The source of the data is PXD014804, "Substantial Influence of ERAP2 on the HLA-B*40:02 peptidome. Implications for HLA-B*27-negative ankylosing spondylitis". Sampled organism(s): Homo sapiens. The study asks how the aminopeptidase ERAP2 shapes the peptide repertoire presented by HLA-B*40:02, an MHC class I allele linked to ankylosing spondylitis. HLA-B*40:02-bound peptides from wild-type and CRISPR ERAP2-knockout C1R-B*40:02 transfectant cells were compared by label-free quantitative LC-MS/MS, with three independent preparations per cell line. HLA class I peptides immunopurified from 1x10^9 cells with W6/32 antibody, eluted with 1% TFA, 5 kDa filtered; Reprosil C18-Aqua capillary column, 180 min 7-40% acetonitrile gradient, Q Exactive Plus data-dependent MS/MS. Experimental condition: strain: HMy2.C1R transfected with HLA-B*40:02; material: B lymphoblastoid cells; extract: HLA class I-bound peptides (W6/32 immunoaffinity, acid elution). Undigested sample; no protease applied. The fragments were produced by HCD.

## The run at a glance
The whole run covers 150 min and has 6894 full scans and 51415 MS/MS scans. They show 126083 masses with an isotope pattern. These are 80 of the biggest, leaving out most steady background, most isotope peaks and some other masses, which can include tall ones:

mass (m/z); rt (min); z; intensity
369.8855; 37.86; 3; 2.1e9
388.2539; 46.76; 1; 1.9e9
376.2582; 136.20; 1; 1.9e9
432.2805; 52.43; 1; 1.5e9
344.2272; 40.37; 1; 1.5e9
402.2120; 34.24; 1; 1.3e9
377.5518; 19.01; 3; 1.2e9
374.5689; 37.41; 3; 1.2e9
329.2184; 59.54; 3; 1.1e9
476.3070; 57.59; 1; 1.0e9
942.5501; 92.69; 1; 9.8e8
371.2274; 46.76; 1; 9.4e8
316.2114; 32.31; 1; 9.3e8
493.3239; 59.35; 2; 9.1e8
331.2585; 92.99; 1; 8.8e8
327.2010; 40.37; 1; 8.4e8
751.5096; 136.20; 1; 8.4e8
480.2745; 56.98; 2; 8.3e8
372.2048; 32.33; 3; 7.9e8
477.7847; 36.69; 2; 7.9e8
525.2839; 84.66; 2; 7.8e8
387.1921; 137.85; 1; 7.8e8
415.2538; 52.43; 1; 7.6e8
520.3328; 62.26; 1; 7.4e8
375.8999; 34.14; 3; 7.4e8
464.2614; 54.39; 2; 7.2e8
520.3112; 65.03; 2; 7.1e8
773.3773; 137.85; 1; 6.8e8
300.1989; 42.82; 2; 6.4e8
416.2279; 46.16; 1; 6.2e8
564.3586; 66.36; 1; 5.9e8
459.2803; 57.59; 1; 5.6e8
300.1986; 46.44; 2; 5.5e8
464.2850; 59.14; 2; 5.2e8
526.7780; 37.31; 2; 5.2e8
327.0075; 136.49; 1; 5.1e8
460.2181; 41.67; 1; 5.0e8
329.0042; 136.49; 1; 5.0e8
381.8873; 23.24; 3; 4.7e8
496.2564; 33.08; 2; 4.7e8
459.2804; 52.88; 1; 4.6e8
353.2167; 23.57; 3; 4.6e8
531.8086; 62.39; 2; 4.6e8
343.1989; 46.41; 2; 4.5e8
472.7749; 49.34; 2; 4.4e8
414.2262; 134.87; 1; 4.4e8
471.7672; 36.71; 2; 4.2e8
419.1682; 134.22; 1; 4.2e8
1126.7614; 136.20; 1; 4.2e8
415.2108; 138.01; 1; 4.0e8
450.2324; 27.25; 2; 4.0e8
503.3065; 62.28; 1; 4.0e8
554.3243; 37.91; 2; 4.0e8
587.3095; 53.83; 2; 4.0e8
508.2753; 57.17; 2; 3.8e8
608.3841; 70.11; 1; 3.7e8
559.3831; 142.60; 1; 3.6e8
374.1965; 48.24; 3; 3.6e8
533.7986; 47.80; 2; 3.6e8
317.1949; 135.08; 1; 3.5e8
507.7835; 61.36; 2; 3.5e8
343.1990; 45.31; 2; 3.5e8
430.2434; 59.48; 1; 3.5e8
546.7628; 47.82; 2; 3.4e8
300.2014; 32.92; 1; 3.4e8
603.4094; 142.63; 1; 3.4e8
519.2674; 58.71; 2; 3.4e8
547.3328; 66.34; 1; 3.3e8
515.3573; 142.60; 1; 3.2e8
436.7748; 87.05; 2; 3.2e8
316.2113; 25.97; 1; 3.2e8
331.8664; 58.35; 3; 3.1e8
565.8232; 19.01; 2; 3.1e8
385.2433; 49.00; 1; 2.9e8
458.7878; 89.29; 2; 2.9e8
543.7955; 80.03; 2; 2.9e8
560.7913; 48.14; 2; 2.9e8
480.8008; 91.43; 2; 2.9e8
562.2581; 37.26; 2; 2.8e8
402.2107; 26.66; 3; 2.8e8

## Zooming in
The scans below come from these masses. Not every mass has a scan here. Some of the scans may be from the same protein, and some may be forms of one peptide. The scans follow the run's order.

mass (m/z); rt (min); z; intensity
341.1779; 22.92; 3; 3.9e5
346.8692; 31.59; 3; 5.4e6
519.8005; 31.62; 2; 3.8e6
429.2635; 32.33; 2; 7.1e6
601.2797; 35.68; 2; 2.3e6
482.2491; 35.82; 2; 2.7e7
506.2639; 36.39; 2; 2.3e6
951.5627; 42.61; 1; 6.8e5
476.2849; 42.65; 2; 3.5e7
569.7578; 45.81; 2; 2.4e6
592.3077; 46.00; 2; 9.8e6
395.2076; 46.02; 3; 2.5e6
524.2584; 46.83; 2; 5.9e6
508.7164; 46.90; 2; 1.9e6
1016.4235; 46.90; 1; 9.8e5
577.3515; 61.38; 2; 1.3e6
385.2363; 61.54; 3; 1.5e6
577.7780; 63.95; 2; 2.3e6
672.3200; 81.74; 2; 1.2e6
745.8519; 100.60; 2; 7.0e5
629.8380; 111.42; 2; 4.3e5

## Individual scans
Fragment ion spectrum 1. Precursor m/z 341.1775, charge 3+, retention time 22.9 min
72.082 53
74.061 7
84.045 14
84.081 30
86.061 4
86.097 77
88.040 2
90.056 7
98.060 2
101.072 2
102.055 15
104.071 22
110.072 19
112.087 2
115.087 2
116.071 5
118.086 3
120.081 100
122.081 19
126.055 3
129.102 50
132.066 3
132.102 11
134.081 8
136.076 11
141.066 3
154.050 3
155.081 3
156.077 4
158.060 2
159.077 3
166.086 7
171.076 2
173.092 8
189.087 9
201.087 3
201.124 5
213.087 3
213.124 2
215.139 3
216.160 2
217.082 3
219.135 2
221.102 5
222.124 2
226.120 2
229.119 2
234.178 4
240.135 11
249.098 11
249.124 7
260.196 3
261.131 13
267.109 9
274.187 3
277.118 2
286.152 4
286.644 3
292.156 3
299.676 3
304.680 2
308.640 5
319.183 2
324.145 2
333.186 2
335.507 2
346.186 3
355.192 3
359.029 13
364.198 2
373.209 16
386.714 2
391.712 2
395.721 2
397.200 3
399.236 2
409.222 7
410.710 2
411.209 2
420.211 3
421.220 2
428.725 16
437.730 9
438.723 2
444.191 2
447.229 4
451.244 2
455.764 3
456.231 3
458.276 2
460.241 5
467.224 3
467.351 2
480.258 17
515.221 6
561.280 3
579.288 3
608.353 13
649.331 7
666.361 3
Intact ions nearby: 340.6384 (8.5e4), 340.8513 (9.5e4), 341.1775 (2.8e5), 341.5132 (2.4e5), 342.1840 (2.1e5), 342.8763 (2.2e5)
Annotated peaks: 166.086 (y1), 409.222 (y3), 480.258 (y4), 608.353 (y5), 304.680 (y5++), 373.209 (y6++), 437.730 (y7++), 292.156 (y7+++), 277.118 (b2), 428.725 (b7++), 420.211 (b7-NH3++), 249.124 (a2), 335.507 (precursor-NH3+++), 84.045 (imm. E-H2O), 84.081 (imm. K-NH3), 102.055 (imm. E), 110.072 (imm. H), 112.087 (imm. R-NH3), 120.081 (imm. F)
First choice: FEHKASRF
Estimated confidence: 99%

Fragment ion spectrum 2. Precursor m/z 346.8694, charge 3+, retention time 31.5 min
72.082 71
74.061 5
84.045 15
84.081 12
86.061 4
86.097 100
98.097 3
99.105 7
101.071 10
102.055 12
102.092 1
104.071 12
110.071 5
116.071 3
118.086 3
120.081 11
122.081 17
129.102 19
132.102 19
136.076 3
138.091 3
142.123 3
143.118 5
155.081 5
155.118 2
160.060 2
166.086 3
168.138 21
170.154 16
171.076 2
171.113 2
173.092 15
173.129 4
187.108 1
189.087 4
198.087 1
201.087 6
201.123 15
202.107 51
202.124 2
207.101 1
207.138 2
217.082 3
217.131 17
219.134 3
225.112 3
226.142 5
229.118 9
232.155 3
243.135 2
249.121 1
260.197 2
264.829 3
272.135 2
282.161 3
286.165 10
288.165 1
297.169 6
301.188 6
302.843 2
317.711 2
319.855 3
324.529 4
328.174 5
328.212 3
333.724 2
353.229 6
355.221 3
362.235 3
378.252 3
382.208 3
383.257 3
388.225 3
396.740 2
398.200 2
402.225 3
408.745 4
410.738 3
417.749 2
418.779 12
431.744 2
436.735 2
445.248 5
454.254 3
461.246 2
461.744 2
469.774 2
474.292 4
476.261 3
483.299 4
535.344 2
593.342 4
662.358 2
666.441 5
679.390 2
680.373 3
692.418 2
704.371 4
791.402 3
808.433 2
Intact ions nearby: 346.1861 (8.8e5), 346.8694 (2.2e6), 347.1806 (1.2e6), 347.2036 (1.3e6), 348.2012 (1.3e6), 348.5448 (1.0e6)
Annotated peaks: 132.102 (y1), 219.134 (y2), 229.118 (b2), 593.342 (b5), 410.738 (b7++), 454.254 (b8++), 396.740 (y7-H2O++), 476.261 (b4-H2O), 288.165 (b5-H2O++), 402.225 (b7-NH3++), 445.248 (b8-H2O++), 201.123 (a2), 72.082 (imm. V), 84.045 (imm. E-H2O), 84.081 (imm. K-NH3), 86.097 (imm. L/I), 101.071 (imm. Q), 102.055 (imm. E), 110.071 (imm. H), 202.124 (a2 isotope)
First choice: VEKHVVQSI
Estimated confidence: 99%

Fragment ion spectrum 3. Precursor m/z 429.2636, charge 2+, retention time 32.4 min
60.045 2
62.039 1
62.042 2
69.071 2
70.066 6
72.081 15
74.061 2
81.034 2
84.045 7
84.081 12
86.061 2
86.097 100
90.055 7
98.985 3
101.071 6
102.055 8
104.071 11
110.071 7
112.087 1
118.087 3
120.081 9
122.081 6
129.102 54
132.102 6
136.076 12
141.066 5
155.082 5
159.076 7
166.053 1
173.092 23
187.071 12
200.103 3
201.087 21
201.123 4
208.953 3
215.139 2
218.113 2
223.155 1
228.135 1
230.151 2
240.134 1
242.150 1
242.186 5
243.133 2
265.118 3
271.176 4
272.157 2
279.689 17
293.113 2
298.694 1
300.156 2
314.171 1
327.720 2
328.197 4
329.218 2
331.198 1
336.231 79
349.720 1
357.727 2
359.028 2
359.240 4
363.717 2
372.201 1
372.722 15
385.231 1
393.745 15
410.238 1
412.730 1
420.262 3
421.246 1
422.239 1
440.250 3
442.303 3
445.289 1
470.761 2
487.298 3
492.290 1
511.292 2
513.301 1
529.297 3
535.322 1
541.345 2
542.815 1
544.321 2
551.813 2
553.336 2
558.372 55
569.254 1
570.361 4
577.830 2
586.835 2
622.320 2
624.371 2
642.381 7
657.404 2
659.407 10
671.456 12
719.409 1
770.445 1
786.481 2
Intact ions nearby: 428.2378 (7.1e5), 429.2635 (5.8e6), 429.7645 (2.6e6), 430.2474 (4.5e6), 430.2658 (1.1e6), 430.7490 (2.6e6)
Annotated peaks: 132.102 (y1), 359.240 (y3), 558.372 (y5), 279.689 (y5++), 671.456 (y6), 336.231 (y6++), 786.481 (y7), 393.745 (y7++), 187.071 (b2), 300.156 (b3), 328.197 (b6++), 363.717 (b7++), 541.345 (y5-NH3), 271.176 (y5-NH3++), 327.720 (y6-NH3++), 385.231 (y7-NH3++), 410.238 (b4-H2O), 159.076 (a2), 272.157 (a3), 420.262 (precursor-H2O++), 242.186 (int(IK)), 84.081 (imm. K-NH3), 86.097 (imm. L/I), 112.087 (imm. R-NH3)
First choice: ADIKARAL
Estimated confidence: 98%
Apparently also in the isolation window: AETKVLQA, 2+, precursor 430.25. Ions: 90.055 (y1), 201.087 (b2), 218.113 (y2), 331.198 (y3), 529.297 (b5), 642.381 (b6), 659.407 (y6), 770.445 (b7)

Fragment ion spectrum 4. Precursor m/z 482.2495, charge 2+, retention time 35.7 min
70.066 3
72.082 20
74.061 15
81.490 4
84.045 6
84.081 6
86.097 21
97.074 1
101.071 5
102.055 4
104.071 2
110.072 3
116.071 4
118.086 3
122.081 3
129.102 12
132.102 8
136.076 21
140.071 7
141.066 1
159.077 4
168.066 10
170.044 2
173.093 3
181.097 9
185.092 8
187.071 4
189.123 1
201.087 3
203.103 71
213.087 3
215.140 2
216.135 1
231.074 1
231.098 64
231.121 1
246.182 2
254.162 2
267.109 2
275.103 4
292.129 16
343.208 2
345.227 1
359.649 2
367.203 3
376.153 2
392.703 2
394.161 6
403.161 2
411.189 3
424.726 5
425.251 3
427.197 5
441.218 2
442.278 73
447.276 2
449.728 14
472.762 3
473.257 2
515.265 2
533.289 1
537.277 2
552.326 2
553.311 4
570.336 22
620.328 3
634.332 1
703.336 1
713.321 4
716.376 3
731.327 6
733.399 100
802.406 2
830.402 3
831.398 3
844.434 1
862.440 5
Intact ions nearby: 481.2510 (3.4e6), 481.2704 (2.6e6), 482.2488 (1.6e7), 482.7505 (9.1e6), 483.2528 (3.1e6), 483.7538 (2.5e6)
Annotated peaks: 118.086 (y1), 189.123 (y2), 345.227 (y3), 442.278 (y4), 570.336 (y5), 733.399 (y6), 367.203 (y6++), 862.440 (y7), 231.098 (b2), 394.161 (b3), 425.251 (y4-NH3), 553.311 (y5-NH3), 716.376 (y6-NH3), 844.434 (y7-H2O), 213.087 (b2-H2O), 376.153 (b3-H2O), 74.061 (a1), 203.103 (a2), 254.162 (int(PR)), 292.129 (int(YQ)), 70.066 (imm. P), 72.082 (imm. V), 84.045 (imm. E-H2O), 101.071 (imm. Q), 102.055 (imm. E), 136.076 (imm. Y)
First choice: TEYQPRAV
Estimated confidence: 99%

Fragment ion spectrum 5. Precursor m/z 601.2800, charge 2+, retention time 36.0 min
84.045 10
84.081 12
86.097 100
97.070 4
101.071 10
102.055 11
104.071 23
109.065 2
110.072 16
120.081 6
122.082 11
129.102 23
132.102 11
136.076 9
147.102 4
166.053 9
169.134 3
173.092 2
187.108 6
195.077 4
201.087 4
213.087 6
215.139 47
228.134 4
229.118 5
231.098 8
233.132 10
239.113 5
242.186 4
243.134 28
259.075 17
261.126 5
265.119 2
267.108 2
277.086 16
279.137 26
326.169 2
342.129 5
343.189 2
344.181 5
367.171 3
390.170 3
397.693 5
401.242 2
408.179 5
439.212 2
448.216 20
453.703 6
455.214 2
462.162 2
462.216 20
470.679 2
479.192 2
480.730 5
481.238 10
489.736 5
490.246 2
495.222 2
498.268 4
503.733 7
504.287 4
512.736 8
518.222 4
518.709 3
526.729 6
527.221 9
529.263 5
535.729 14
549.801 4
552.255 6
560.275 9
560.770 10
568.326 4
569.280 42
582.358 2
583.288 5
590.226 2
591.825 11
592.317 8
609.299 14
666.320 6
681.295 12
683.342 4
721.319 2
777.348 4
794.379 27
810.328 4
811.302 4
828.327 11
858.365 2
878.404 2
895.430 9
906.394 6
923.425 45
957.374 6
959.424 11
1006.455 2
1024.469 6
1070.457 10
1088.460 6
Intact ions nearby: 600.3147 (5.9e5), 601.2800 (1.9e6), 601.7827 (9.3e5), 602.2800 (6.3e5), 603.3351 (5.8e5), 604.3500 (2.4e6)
Annotated peaks: 132.102 (y1), 279.137 (y2), 408.179 (y3), 721.319 (y6), 959.424 (y8), 1088.460 (y9), 243.134 (b2), 344.181 (b3), 481.238 (b4), 609.299 (b5), 666.320 (b6), 794.379 (b7), 397.693 (b7++), 923.425 (b8), 462.216 (b8++), 1070.457 (b9), 535.729 (b9++), 261.126 (y2-H2O), 390.170 (y3-H2O), 518.222 (y4-H2O), 529.263 (y5-CH4SO), 1024.469 (y9-CH4SO), 326.169 (b3-H2O), 777.348 (b7-NH3), 906.394 (b8-NH3), 453.703 (b8-NH3++), 1006.455 (b9-CH4SO), 526.729 (b9-H2O++), 527.221 (b9-NH3++), 215.139 (a2), 895.430 (a8), 569.280 (precursor-CH4SO++), 213.087 (int(ET-H2O)), 231.098 (int(ET)), 239.113 (int(TH)), 259.075 (int(EM(ox)-H2O)), 277.086 (int(EM(ox))), 367.171 (int(THQ)), 462.162 (int(GQEM(ox))), 84.045 (imm. E-H2O), 86.097 (imm. L/I), 101.071 (imm. Q), 102.055 (imm. E), 110.072 (imm. H)
First choice: IETHQGQEM(ox)L
Estimated confidence: 99%

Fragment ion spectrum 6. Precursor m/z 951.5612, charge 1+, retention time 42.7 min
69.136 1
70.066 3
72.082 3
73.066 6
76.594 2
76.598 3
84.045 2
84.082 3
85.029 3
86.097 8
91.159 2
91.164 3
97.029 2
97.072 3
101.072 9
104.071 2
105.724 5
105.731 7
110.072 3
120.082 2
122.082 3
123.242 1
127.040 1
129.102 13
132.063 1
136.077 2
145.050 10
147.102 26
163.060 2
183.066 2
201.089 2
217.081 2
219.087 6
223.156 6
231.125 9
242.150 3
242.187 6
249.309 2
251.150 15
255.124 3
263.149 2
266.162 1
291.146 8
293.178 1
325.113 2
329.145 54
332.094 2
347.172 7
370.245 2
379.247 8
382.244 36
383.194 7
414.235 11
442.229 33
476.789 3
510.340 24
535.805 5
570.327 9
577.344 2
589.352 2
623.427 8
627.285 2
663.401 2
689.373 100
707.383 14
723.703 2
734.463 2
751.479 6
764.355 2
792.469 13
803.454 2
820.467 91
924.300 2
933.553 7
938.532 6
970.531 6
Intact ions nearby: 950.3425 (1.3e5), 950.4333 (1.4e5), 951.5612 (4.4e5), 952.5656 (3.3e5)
Annotated peaks: 382.244 (y3), 510.340 (y4), 623.427 (y5), 751.479 (y6), 201.089 (b2), 329.145 (b3), 442.229 (b4), 570.327 (b5), 707.383 (b6), 820.467 (b7), 734.463 (y6-NH3), 689.373 (b6-H2O), 414.235 (a4), 792.469 (a7), 933.553 (precursor-H2O), 223.156 (int(HI-CO)), 242.150 (int(QI)), 242.187 (int(IK)), 251.150 (int(HI)), 266.162 (int(KH)), 370.245 (int(QIK)), 379.247 (int(IKH)), 84.045 (imm. E-H2O), 84.082 (imm. K-NH3), 86.097 (imm. L/I), 101.072 (imm. Q), 110.072 (imm. H)
First choice: AEQIKHIL
Estimated confidence: 99%

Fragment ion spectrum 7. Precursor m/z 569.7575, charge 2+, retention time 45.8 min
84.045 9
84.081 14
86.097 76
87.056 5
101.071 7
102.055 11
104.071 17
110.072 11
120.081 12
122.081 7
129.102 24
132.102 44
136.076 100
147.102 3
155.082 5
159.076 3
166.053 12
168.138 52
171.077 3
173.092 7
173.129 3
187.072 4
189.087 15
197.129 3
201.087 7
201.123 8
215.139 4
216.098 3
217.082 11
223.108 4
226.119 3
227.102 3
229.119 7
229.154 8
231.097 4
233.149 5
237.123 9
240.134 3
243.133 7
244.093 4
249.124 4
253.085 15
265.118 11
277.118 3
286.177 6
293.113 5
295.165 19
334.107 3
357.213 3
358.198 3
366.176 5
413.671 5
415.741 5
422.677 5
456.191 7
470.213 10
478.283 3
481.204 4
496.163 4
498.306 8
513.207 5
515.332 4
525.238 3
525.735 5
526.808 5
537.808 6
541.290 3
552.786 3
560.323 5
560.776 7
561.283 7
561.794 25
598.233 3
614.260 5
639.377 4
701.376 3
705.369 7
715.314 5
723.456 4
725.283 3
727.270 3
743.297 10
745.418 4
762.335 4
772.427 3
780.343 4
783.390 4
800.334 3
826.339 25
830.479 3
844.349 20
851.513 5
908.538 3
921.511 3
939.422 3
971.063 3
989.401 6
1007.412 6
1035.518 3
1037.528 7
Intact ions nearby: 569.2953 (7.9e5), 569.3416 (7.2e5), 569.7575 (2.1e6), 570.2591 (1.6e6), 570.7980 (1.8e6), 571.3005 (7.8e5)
Annotated peaks: 132.102 (y1), 295.165 (y2), 229.119 (b2), 366.176 (b3), 513.207 (b4), 614.260 (b5), 743.297 (b6), 844.349 (b7), 422.677 (b7++), 1007.412 (b8), 725.283 (b6-H2O), 826.339 (b7-H2O), 413.671 (b7-H2O++), 989.401 (b8-H2O), 201.123 (a2), 231.097 (int(TE)), 237.123 (int(TY-CO)), 265.118 (int(TY)), 84.045 (imm. E-H2O), 86.097 (imm. L/I), 102.055 (imm. E), 110.072 (imm. H), 136.076 (imm. Y)
First choice: VEHM(ox)TETYL
Estimated confidence: 99%

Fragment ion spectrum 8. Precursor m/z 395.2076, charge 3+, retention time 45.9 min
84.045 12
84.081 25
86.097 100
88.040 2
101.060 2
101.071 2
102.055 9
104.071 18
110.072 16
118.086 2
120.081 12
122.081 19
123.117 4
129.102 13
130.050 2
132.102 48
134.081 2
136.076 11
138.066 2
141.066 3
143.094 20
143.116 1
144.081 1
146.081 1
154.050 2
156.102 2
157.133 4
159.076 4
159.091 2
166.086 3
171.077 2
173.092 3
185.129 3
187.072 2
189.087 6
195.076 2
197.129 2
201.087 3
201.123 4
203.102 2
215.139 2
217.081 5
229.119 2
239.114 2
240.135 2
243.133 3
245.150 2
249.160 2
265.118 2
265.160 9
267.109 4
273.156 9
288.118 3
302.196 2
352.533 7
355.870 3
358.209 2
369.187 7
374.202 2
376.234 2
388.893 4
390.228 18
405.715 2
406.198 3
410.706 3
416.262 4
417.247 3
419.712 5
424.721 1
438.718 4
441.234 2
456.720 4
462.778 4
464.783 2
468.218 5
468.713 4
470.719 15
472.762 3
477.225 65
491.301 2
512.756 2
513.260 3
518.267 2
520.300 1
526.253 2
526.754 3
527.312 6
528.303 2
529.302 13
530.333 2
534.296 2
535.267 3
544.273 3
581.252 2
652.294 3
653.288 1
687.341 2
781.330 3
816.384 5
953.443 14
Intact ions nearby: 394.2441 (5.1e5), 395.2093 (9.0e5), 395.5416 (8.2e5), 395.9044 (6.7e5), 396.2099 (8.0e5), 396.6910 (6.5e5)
Annotated peaks: 132.102 (y1), 267.109 (b2), 369.187 (b6++), 419.712 (b7++), 953.443 (b8), 477.225 (b8++), 526.754 (b9++), 203.102 (b3-H2O++), 410.706 (b7-H2O++), 468.218 (b8-H2O++), 468.713 (b8-NH3++), 239.114 (a2), 189.087 (int(TD-CO)), 201.123 (int(SL)), 217.081 (int(TD)), 84.045 (imm. E-H2O), 86.097 (imm. L/I), 88.040 (imm. D), 102.055 (imm. E), 110.072 (imm. H)
First choice: HERSLNTDVL
Estimated confidence: 98%

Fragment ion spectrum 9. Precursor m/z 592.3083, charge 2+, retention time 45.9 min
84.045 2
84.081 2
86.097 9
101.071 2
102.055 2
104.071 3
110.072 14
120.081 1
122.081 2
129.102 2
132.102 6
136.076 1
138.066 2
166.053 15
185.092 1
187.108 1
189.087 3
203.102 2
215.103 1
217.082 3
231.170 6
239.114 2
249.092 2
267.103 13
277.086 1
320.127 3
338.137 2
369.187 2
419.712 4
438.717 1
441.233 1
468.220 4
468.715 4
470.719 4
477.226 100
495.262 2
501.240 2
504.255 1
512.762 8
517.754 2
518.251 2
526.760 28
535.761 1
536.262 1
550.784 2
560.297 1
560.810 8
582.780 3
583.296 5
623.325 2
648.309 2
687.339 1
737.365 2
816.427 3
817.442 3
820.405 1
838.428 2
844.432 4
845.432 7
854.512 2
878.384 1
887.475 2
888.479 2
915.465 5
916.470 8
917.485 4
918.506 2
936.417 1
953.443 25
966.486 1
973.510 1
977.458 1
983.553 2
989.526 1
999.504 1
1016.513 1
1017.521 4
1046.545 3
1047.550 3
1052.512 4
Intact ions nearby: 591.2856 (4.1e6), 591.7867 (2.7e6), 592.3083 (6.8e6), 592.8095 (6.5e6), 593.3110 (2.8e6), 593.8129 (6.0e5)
The same neutral mass as scan 8, at another charge and at about the same time. The peaks in common include that scan's b6++, b7++, b8, b8++, b9++ and y1.
Annotated peaks: 132.102 (y1), 231.170 (y2), 1046.545 (y9), 623.325 (b5), 737.365 (b6), 369.187 (b6++), 419.712 (b7++), 953.443 (b8), 477.226 (b8++), 1052.512 (b9), 526.760 (b9++), 820.405 (b7-H2O), 936.417 (b8-NH3), 468.220 (b8-H2O++), 468.715 (b8-NH3++), 517.754 (b9-H2O++), 518.251 (b9-NH3++), 239.114 (a2), 583.296 (precursor-H2O++), 187.108 (int(DV-CO)), 215.103 (int(DV)), 84.045 (imm. E-H2O), 86.097 (imm. L/I), 102.055 (imm. E), 110.072 (imm. H), 1047.550 (y9 isotope)
First choice: HERSLNTDVL
Estimated confidence: 99%
Apparently also in the isolation window: SEQRFPVATM(ox), 2+, precursor 591.29. Ions: 166.053 (y1), 217.082 (b2), 267.103 (y2), 338.137 (y3), 501.240 (b4), 648.309 (b5), 844.432 (b7), 915.465 (b8), 1016.513 (b9)

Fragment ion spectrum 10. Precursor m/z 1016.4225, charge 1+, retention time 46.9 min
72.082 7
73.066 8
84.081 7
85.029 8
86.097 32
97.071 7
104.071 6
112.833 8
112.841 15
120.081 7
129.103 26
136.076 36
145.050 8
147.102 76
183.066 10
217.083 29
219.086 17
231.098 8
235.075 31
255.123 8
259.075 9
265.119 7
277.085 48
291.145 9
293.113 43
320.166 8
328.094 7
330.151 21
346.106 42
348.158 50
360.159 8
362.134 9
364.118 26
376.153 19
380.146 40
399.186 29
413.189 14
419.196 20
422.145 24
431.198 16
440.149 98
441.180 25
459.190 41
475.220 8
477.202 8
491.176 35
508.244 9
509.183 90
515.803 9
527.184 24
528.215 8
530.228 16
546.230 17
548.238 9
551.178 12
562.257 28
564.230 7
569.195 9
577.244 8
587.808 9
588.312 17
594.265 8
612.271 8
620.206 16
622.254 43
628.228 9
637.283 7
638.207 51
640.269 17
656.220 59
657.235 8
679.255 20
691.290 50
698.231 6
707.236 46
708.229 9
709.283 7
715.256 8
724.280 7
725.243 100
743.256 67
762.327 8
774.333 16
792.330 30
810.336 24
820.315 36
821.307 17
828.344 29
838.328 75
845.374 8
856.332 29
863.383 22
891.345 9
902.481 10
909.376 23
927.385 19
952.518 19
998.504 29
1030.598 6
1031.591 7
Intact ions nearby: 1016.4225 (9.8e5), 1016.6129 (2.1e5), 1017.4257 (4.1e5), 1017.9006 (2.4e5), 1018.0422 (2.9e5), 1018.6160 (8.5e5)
Annotated peaks: 508.244 (y5), 637.283 (y6), 217.083 (b2), 380.146 (b3), 509.183 (b4), 656.220 (b5), 743.256 (b6), 856.332 (b7), 927.385 (b8), 491.176 (b4-H2O), 638.207 (b5-H2O), 679.255 (b6-CH4SO), 725.243 (b6-H2O), 838.328 (b7-H2O), 863.383 (b8-CH4SO), 909.376 (b8-H2O), 628.228 (a5), 715.256 (a6), 828.344 (a7), 330.151 (int(M(ox)SI-H2O)), 346.106 (int(EM(ox)S-H2O)), 348.158 (int(M(ox)SI)), 364.118 (int(EM(ox)S)), 419.196 (int(M(ox)SIA)), 440.149 (int(YEM(ox))), 477.202 (int(EM(ox)SI)), 527.184 (int(YEM(ox)S)), 569.195 (int(EYEM(ox))), 86.097 (imm. L/I), 136.076 (imm. Y)
First choice: SEYEM(ox)SIAA
Estimated confidence: 99%

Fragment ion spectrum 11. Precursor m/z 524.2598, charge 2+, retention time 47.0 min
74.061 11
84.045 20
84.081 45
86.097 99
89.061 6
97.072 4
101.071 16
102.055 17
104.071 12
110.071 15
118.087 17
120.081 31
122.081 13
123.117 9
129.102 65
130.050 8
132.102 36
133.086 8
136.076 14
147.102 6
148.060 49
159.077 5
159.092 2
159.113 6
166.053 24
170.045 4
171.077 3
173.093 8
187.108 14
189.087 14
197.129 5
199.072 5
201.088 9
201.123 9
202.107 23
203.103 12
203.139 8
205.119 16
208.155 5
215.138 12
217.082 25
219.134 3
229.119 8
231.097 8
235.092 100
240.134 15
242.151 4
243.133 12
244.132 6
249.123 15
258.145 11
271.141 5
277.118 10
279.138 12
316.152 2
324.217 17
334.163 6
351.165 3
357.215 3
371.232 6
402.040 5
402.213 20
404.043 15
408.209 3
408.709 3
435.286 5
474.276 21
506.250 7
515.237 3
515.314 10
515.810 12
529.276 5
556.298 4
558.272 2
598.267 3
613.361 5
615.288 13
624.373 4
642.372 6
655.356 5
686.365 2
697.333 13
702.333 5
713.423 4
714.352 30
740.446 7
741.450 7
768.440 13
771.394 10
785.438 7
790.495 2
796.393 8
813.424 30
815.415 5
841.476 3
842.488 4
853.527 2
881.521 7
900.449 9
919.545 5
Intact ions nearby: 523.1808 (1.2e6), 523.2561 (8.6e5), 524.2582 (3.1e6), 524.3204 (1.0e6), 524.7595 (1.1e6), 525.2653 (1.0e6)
Annotated peaks: 148.060 (y1), 235.092 (y2), 334.163 (y3), 258.145 (b2), 558.272 (b4), 615.288 (b5), 714.352 (b6), 813.424 (b7), 900.449 (b8), 130.050 (y1-H2O), 217.082 (y2-H2O), 316.152 (y3-H2O), 240.134 (b2-H2O), 598.267 (b5-NH3), 697.333 (b6-NH3), 796.393 (b7-NH3), 686.365 (a6), 271.141 (int(NGV)), 84.045 (imm. E-H2O), 84.081 (imm. K-NH3), 102.055 (imm. E), 159.092 (imm. W)
First choice: KEWNGVVSE
Estimated confidence: 99%

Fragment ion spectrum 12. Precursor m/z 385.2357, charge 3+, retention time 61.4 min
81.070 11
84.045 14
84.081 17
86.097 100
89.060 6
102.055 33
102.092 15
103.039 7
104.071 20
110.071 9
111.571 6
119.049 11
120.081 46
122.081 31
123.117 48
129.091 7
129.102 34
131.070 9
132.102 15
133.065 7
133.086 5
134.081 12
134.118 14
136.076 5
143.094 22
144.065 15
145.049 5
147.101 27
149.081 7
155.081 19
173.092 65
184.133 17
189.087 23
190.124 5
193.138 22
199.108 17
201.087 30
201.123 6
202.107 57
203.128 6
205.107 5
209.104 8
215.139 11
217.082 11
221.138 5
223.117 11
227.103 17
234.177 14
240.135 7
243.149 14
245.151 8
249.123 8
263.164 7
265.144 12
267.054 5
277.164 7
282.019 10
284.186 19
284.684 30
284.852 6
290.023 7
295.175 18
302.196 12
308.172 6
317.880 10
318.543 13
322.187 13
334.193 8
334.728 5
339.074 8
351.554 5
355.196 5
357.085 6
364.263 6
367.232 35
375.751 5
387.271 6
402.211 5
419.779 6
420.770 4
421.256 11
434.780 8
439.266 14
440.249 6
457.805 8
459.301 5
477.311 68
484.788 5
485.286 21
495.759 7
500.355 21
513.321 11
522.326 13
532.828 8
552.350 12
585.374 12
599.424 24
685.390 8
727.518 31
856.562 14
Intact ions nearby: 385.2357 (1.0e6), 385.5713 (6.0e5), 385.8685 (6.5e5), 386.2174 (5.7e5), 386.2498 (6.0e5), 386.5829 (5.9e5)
Annotated peaks: 132.102 (y1), 387.271 (y3), 500.355 (y4), 599.424 (y5), 727.518 (y6), 364.263 (y6++), 856.562 (y7), 477.311 (y8++), 318.543 (y8+++), 201.087 (b2), 419.779 (y7-H2O++), 532.828 (y9-H2O++), 173.092 (a2), 355.196 (int(PEK)), 84.045 (imm. E-H2O), 84.081 (imm. K-NH3), 86.097 (imm. L/I), 102.055 (imm. E)
First choice: AEPEKVLRVL
Estimated confidence: 99%

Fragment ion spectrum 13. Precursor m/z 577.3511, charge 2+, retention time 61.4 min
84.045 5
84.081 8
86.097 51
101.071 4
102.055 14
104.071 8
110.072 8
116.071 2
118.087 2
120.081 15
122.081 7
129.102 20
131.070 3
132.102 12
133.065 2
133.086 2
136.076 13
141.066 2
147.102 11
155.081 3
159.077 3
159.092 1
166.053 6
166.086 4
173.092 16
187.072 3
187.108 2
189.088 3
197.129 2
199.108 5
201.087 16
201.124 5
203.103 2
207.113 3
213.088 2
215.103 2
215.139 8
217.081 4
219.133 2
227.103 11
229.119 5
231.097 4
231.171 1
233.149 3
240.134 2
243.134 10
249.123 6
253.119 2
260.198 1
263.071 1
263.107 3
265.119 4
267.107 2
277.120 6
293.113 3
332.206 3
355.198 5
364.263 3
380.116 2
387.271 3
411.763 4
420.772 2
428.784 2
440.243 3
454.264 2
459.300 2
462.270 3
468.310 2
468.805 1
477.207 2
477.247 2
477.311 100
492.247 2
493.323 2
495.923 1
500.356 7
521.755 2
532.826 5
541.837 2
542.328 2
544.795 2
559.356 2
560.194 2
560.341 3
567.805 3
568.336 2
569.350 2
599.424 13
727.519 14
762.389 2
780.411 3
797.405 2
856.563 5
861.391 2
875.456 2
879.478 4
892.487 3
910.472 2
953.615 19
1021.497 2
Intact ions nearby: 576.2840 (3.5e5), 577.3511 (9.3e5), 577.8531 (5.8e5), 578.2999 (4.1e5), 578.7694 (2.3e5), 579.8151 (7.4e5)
Same neutral mass as scan 12, in a different charge state and at about the same time. Recurring here: scan 12's y1, y3, y4, y5, y6, y6++, y7 and y8++.
Annotated peaks: 132.102 (y1), 231.171 (y2), 387.271 (y3), 500.356 (y4), 599.424 (y5), 727.519 (y6), 364.263 (y6++), 856.563 (y7), 428.784 (y7++), 953.615 (y8), 477.311 (y8++), 541.837 (y9++), 201.087 (b2), 462.270 (b8++), 468.310 (y8-H2O++), 532.826 (y9-H2O++), 173.092 (a2), 199.108 (int(EP-CO)), 227.103 (int(EP)), 355.198 (int(PEK)), 454.264 (int(PEKV)), 84.045 (imm. E-H2O), 84.081 (imm. K-NH3), 86.097 (imm. L/I), 102.055 (imm. E)
First choice: AEPEKVLRVL
Estimated confidence: 99%

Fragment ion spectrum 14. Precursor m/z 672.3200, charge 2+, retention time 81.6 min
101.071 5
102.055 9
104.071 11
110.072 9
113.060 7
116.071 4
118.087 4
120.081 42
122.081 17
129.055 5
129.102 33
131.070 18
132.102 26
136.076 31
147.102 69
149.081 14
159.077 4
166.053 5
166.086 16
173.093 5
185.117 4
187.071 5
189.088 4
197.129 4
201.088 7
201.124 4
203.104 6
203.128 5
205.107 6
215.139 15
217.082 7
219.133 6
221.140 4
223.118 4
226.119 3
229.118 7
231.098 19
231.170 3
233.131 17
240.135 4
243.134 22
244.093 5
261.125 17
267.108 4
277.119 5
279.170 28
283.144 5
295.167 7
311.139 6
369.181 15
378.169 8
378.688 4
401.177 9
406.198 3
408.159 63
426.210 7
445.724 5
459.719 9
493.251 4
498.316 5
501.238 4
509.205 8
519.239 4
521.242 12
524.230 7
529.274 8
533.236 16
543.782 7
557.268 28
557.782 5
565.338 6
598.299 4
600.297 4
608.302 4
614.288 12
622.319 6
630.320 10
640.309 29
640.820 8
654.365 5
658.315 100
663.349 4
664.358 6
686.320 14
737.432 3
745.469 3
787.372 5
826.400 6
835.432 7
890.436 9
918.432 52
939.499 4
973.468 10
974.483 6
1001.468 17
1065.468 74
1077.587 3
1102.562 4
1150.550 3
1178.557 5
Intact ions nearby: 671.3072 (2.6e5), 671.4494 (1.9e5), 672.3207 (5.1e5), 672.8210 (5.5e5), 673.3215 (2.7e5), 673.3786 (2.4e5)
Annotated peaks: 166.086 (y1), 279.170 (y2), 426.210 (y3), 686.320 (y5), 787.372 (y6), 401.177 (b3), 557.268 (b5), 658.315 (b6), 918.432 (b8), 459.719 (b8++), 1065.468 (b9), 533.236 (b9++), 1178.557 (b10), 622.319 (y5-CH4SO), 640.309 (b6-H2O), 369.181 (b7-H2O++), 1001.468 (b9-CH4SO), 524.230 (b9-H2O++), 529.274 (a5), 630.320 (a6), 890.436 (a8), 1150.550 (a10), 408.159 (int(PYM(ox))), 509.205 (int(TPYM(ox))), 521.242 (int(PYM(ox)I)), 102.055 (imm. E), 120.081 (imm. F), 136.076 (imm. Y)
First choice: REDGVTPYM(ox)IF
Estimated confidence: 99%

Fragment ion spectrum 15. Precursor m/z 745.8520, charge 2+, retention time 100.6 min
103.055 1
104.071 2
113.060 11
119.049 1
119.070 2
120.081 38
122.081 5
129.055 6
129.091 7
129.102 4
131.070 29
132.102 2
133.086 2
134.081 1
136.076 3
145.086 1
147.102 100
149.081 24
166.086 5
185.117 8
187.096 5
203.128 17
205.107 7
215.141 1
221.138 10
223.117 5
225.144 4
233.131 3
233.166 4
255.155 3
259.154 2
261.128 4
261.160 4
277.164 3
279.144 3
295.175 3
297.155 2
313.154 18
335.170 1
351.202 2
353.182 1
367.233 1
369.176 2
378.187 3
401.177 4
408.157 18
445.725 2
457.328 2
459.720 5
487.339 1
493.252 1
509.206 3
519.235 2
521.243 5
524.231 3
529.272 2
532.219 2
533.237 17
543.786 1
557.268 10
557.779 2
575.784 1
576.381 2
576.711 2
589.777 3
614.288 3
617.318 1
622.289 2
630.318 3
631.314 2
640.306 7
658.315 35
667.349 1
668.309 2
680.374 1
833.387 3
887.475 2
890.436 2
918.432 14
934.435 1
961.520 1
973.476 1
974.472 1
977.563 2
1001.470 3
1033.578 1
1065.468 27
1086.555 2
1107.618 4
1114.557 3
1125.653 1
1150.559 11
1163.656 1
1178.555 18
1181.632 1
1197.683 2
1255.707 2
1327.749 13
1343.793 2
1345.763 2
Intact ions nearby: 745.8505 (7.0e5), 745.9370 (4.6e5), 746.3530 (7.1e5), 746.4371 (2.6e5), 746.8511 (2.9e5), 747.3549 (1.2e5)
Compared with scan 14, the neutral mass is about 147.06 Da heavier. Recurring here: that scan's b5, b6, b8, b8++, b9, b9++, b10 and y1. Moved by the same mass: scan 14's y5 to 833.387 (y6 here), y6 to 934.435 (y7 here).
Annotated peaks: 166.086 (y1), 313.154 (y2), 833.387 (y6), 934.435 (y7), 401.177 (b3), 557.268 (b5), 658.315 (b6), 378.187 (b7++), 918.432 (b8), 459.720 (b8++), 1065.468 (b9), 533.237 (b9++), 1178.555 (b10), 589.777 (b10++), 640.306 (b6-H2O), 1001.470 (b9-CH4SO), 524.231 (b9-H2O++), 1114.557 (b10-CH4SO), 529.272 (a5), 630.318 (a6), 890.436 (a8), 1150.559 (a10), 408.157 (int(PYM(ox))), 509.206 (int(TPYM(ox))), 521.243 (int(PYM(ox)I)), 668.309 (int(PYM(ox)IF)), 120.081 (imm. F), 136.076 (imm. Y)
First choice: REDGVTPYM(ox)IFF
Estimated confidence: 99%

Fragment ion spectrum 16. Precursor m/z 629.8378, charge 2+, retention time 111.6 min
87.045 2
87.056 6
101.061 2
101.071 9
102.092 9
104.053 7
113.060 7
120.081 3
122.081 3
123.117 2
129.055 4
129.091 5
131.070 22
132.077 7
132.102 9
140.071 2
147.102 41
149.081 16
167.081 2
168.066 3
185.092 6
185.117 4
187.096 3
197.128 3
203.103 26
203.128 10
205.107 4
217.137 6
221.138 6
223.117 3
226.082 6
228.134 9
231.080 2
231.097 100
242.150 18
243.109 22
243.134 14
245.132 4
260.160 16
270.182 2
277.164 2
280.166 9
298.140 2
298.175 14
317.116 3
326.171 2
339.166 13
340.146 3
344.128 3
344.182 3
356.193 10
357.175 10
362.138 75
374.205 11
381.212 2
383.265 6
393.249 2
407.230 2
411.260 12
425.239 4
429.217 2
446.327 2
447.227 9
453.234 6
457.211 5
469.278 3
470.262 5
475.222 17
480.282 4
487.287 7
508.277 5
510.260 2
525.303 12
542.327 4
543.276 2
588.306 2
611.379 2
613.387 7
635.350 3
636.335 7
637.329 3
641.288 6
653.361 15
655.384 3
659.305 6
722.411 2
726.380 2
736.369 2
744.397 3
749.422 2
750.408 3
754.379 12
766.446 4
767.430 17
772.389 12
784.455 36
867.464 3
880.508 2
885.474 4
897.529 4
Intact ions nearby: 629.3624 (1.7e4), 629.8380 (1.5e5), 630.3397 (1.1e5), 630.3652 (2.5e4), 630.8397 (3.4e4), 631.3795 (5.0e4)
Annotated peaks: 132.102 (y1), 260.160 (y2), 374.205 (y3), 487.287 (y4), 784.455 (y7), 231.097 (b2), 362.138 (b3), 475.222 (b4), 659.305 (b6), 772.389 (b7), 885.474 (b8), 242.150 (y2-H2O), 243.134 (y2-NH3), 356.193 (y3-H2O), 357.175 (y3-NH3), 469.278 (y4-H2O), 470.262 (y4-NH3), 766.446 (y7-H2O), 767.430 (y7-NH3), 880.508 (y8-NH3), 344.128 (b3-H2O), 457.211 (b4-H2O), 754.379 (b7-H2O), 867.464 (b8-H2O), 203.103 (a2), 447.227 (a4), 744.397 (a7), 167.081 (int(PS-H2O)), 185.092 (int(PS)), 217.137 (int(ML-CO)), 228.134 (int(LN)), 243.109 (int(NQ)), 245.132 (int(ML)), 280.166 (int(LPS-H2O)), 298.175 (int(LPS)), 411.260 (int(LPSI)), 429.217 (int(MLPS)), 525.303 (int(PSILN)), 653.361 (int(PSILNQ)), 87.056 (imm. N), 101.071 (imm. Q), 104.053 (imm. M)
First choice: TEMLPSILNQL
Estimated confidence: 99%

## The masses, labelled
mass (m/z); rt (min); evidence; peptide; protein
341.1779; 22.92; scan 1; FEHKASRF; FILIP1
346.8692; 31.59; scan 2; VEKHVVQSI; ATP5PB
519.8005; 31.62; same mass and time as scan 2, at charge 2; VEKHVVQSI; ATP5PB
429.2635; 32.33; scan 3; ADIKARAL; ASXL1
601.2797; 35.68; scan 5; IETHQGQEM(ox)L; FAM111A
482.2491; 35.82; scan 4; TEYQPRAV; ASXL1
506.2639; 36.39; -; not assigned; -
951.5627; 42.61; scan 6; AEQIKHIL; TPT1 (or a close relative)
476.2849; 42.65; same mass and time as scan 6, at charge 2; AEQIKHIL; TPT1 (or a close relative)
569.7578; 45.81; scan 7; VEHM(ox)TETYL; SNAPC2
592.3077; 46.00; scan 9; HERSLNTDVL; DHX38
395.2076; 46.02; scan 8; HERSLNTDVL; DHX38
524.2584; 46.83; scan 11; KEWNGVVSE; LIG1
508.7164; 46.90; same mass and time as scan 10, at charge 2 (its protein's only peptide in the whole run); SEYEM(ox)SIAA; ATAD1 (rests on one peptide)
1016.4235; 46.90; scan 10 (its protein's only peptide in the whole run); SEYEM(ox)SIAA; ATAD1 (rests on one peptide)
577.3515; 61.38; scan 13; AEPEKVLRVL; FILIP1
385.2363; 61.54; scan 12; AEPEKVLRVL; FILIP1
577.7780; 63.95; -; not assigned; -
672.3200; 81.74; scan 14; REDGVTPYM(ox)IF; TPT1
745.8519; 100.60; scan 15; REDGVTPYM(ox)IFF; TPT1
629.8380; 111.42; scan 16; TEMLPSILNQL; BTF3

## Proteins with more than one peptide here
- Scans 1, 12 and 13: 2 peptides of Filamin-A-interacting protein 1 (FILIP1, Q7Z7B0). These scans cover residues 118-127 and 303-310 of its 1213 residues.
- Scans 3 and 4: 2 peptides of Polycomb group protein ASXL1 (ASXL1, Q8IXJ9). These scans cover residues 615-622 and 1085-1092 of its 1541 residues.
- Scans 6, 14 and 15: 3 peptides of Translationally-controlled tumor protein (TPT1, P13693). These scans cover residues 119-126 and 152-163 of its 172 residues. 1 of the peptides could also come from a close relative.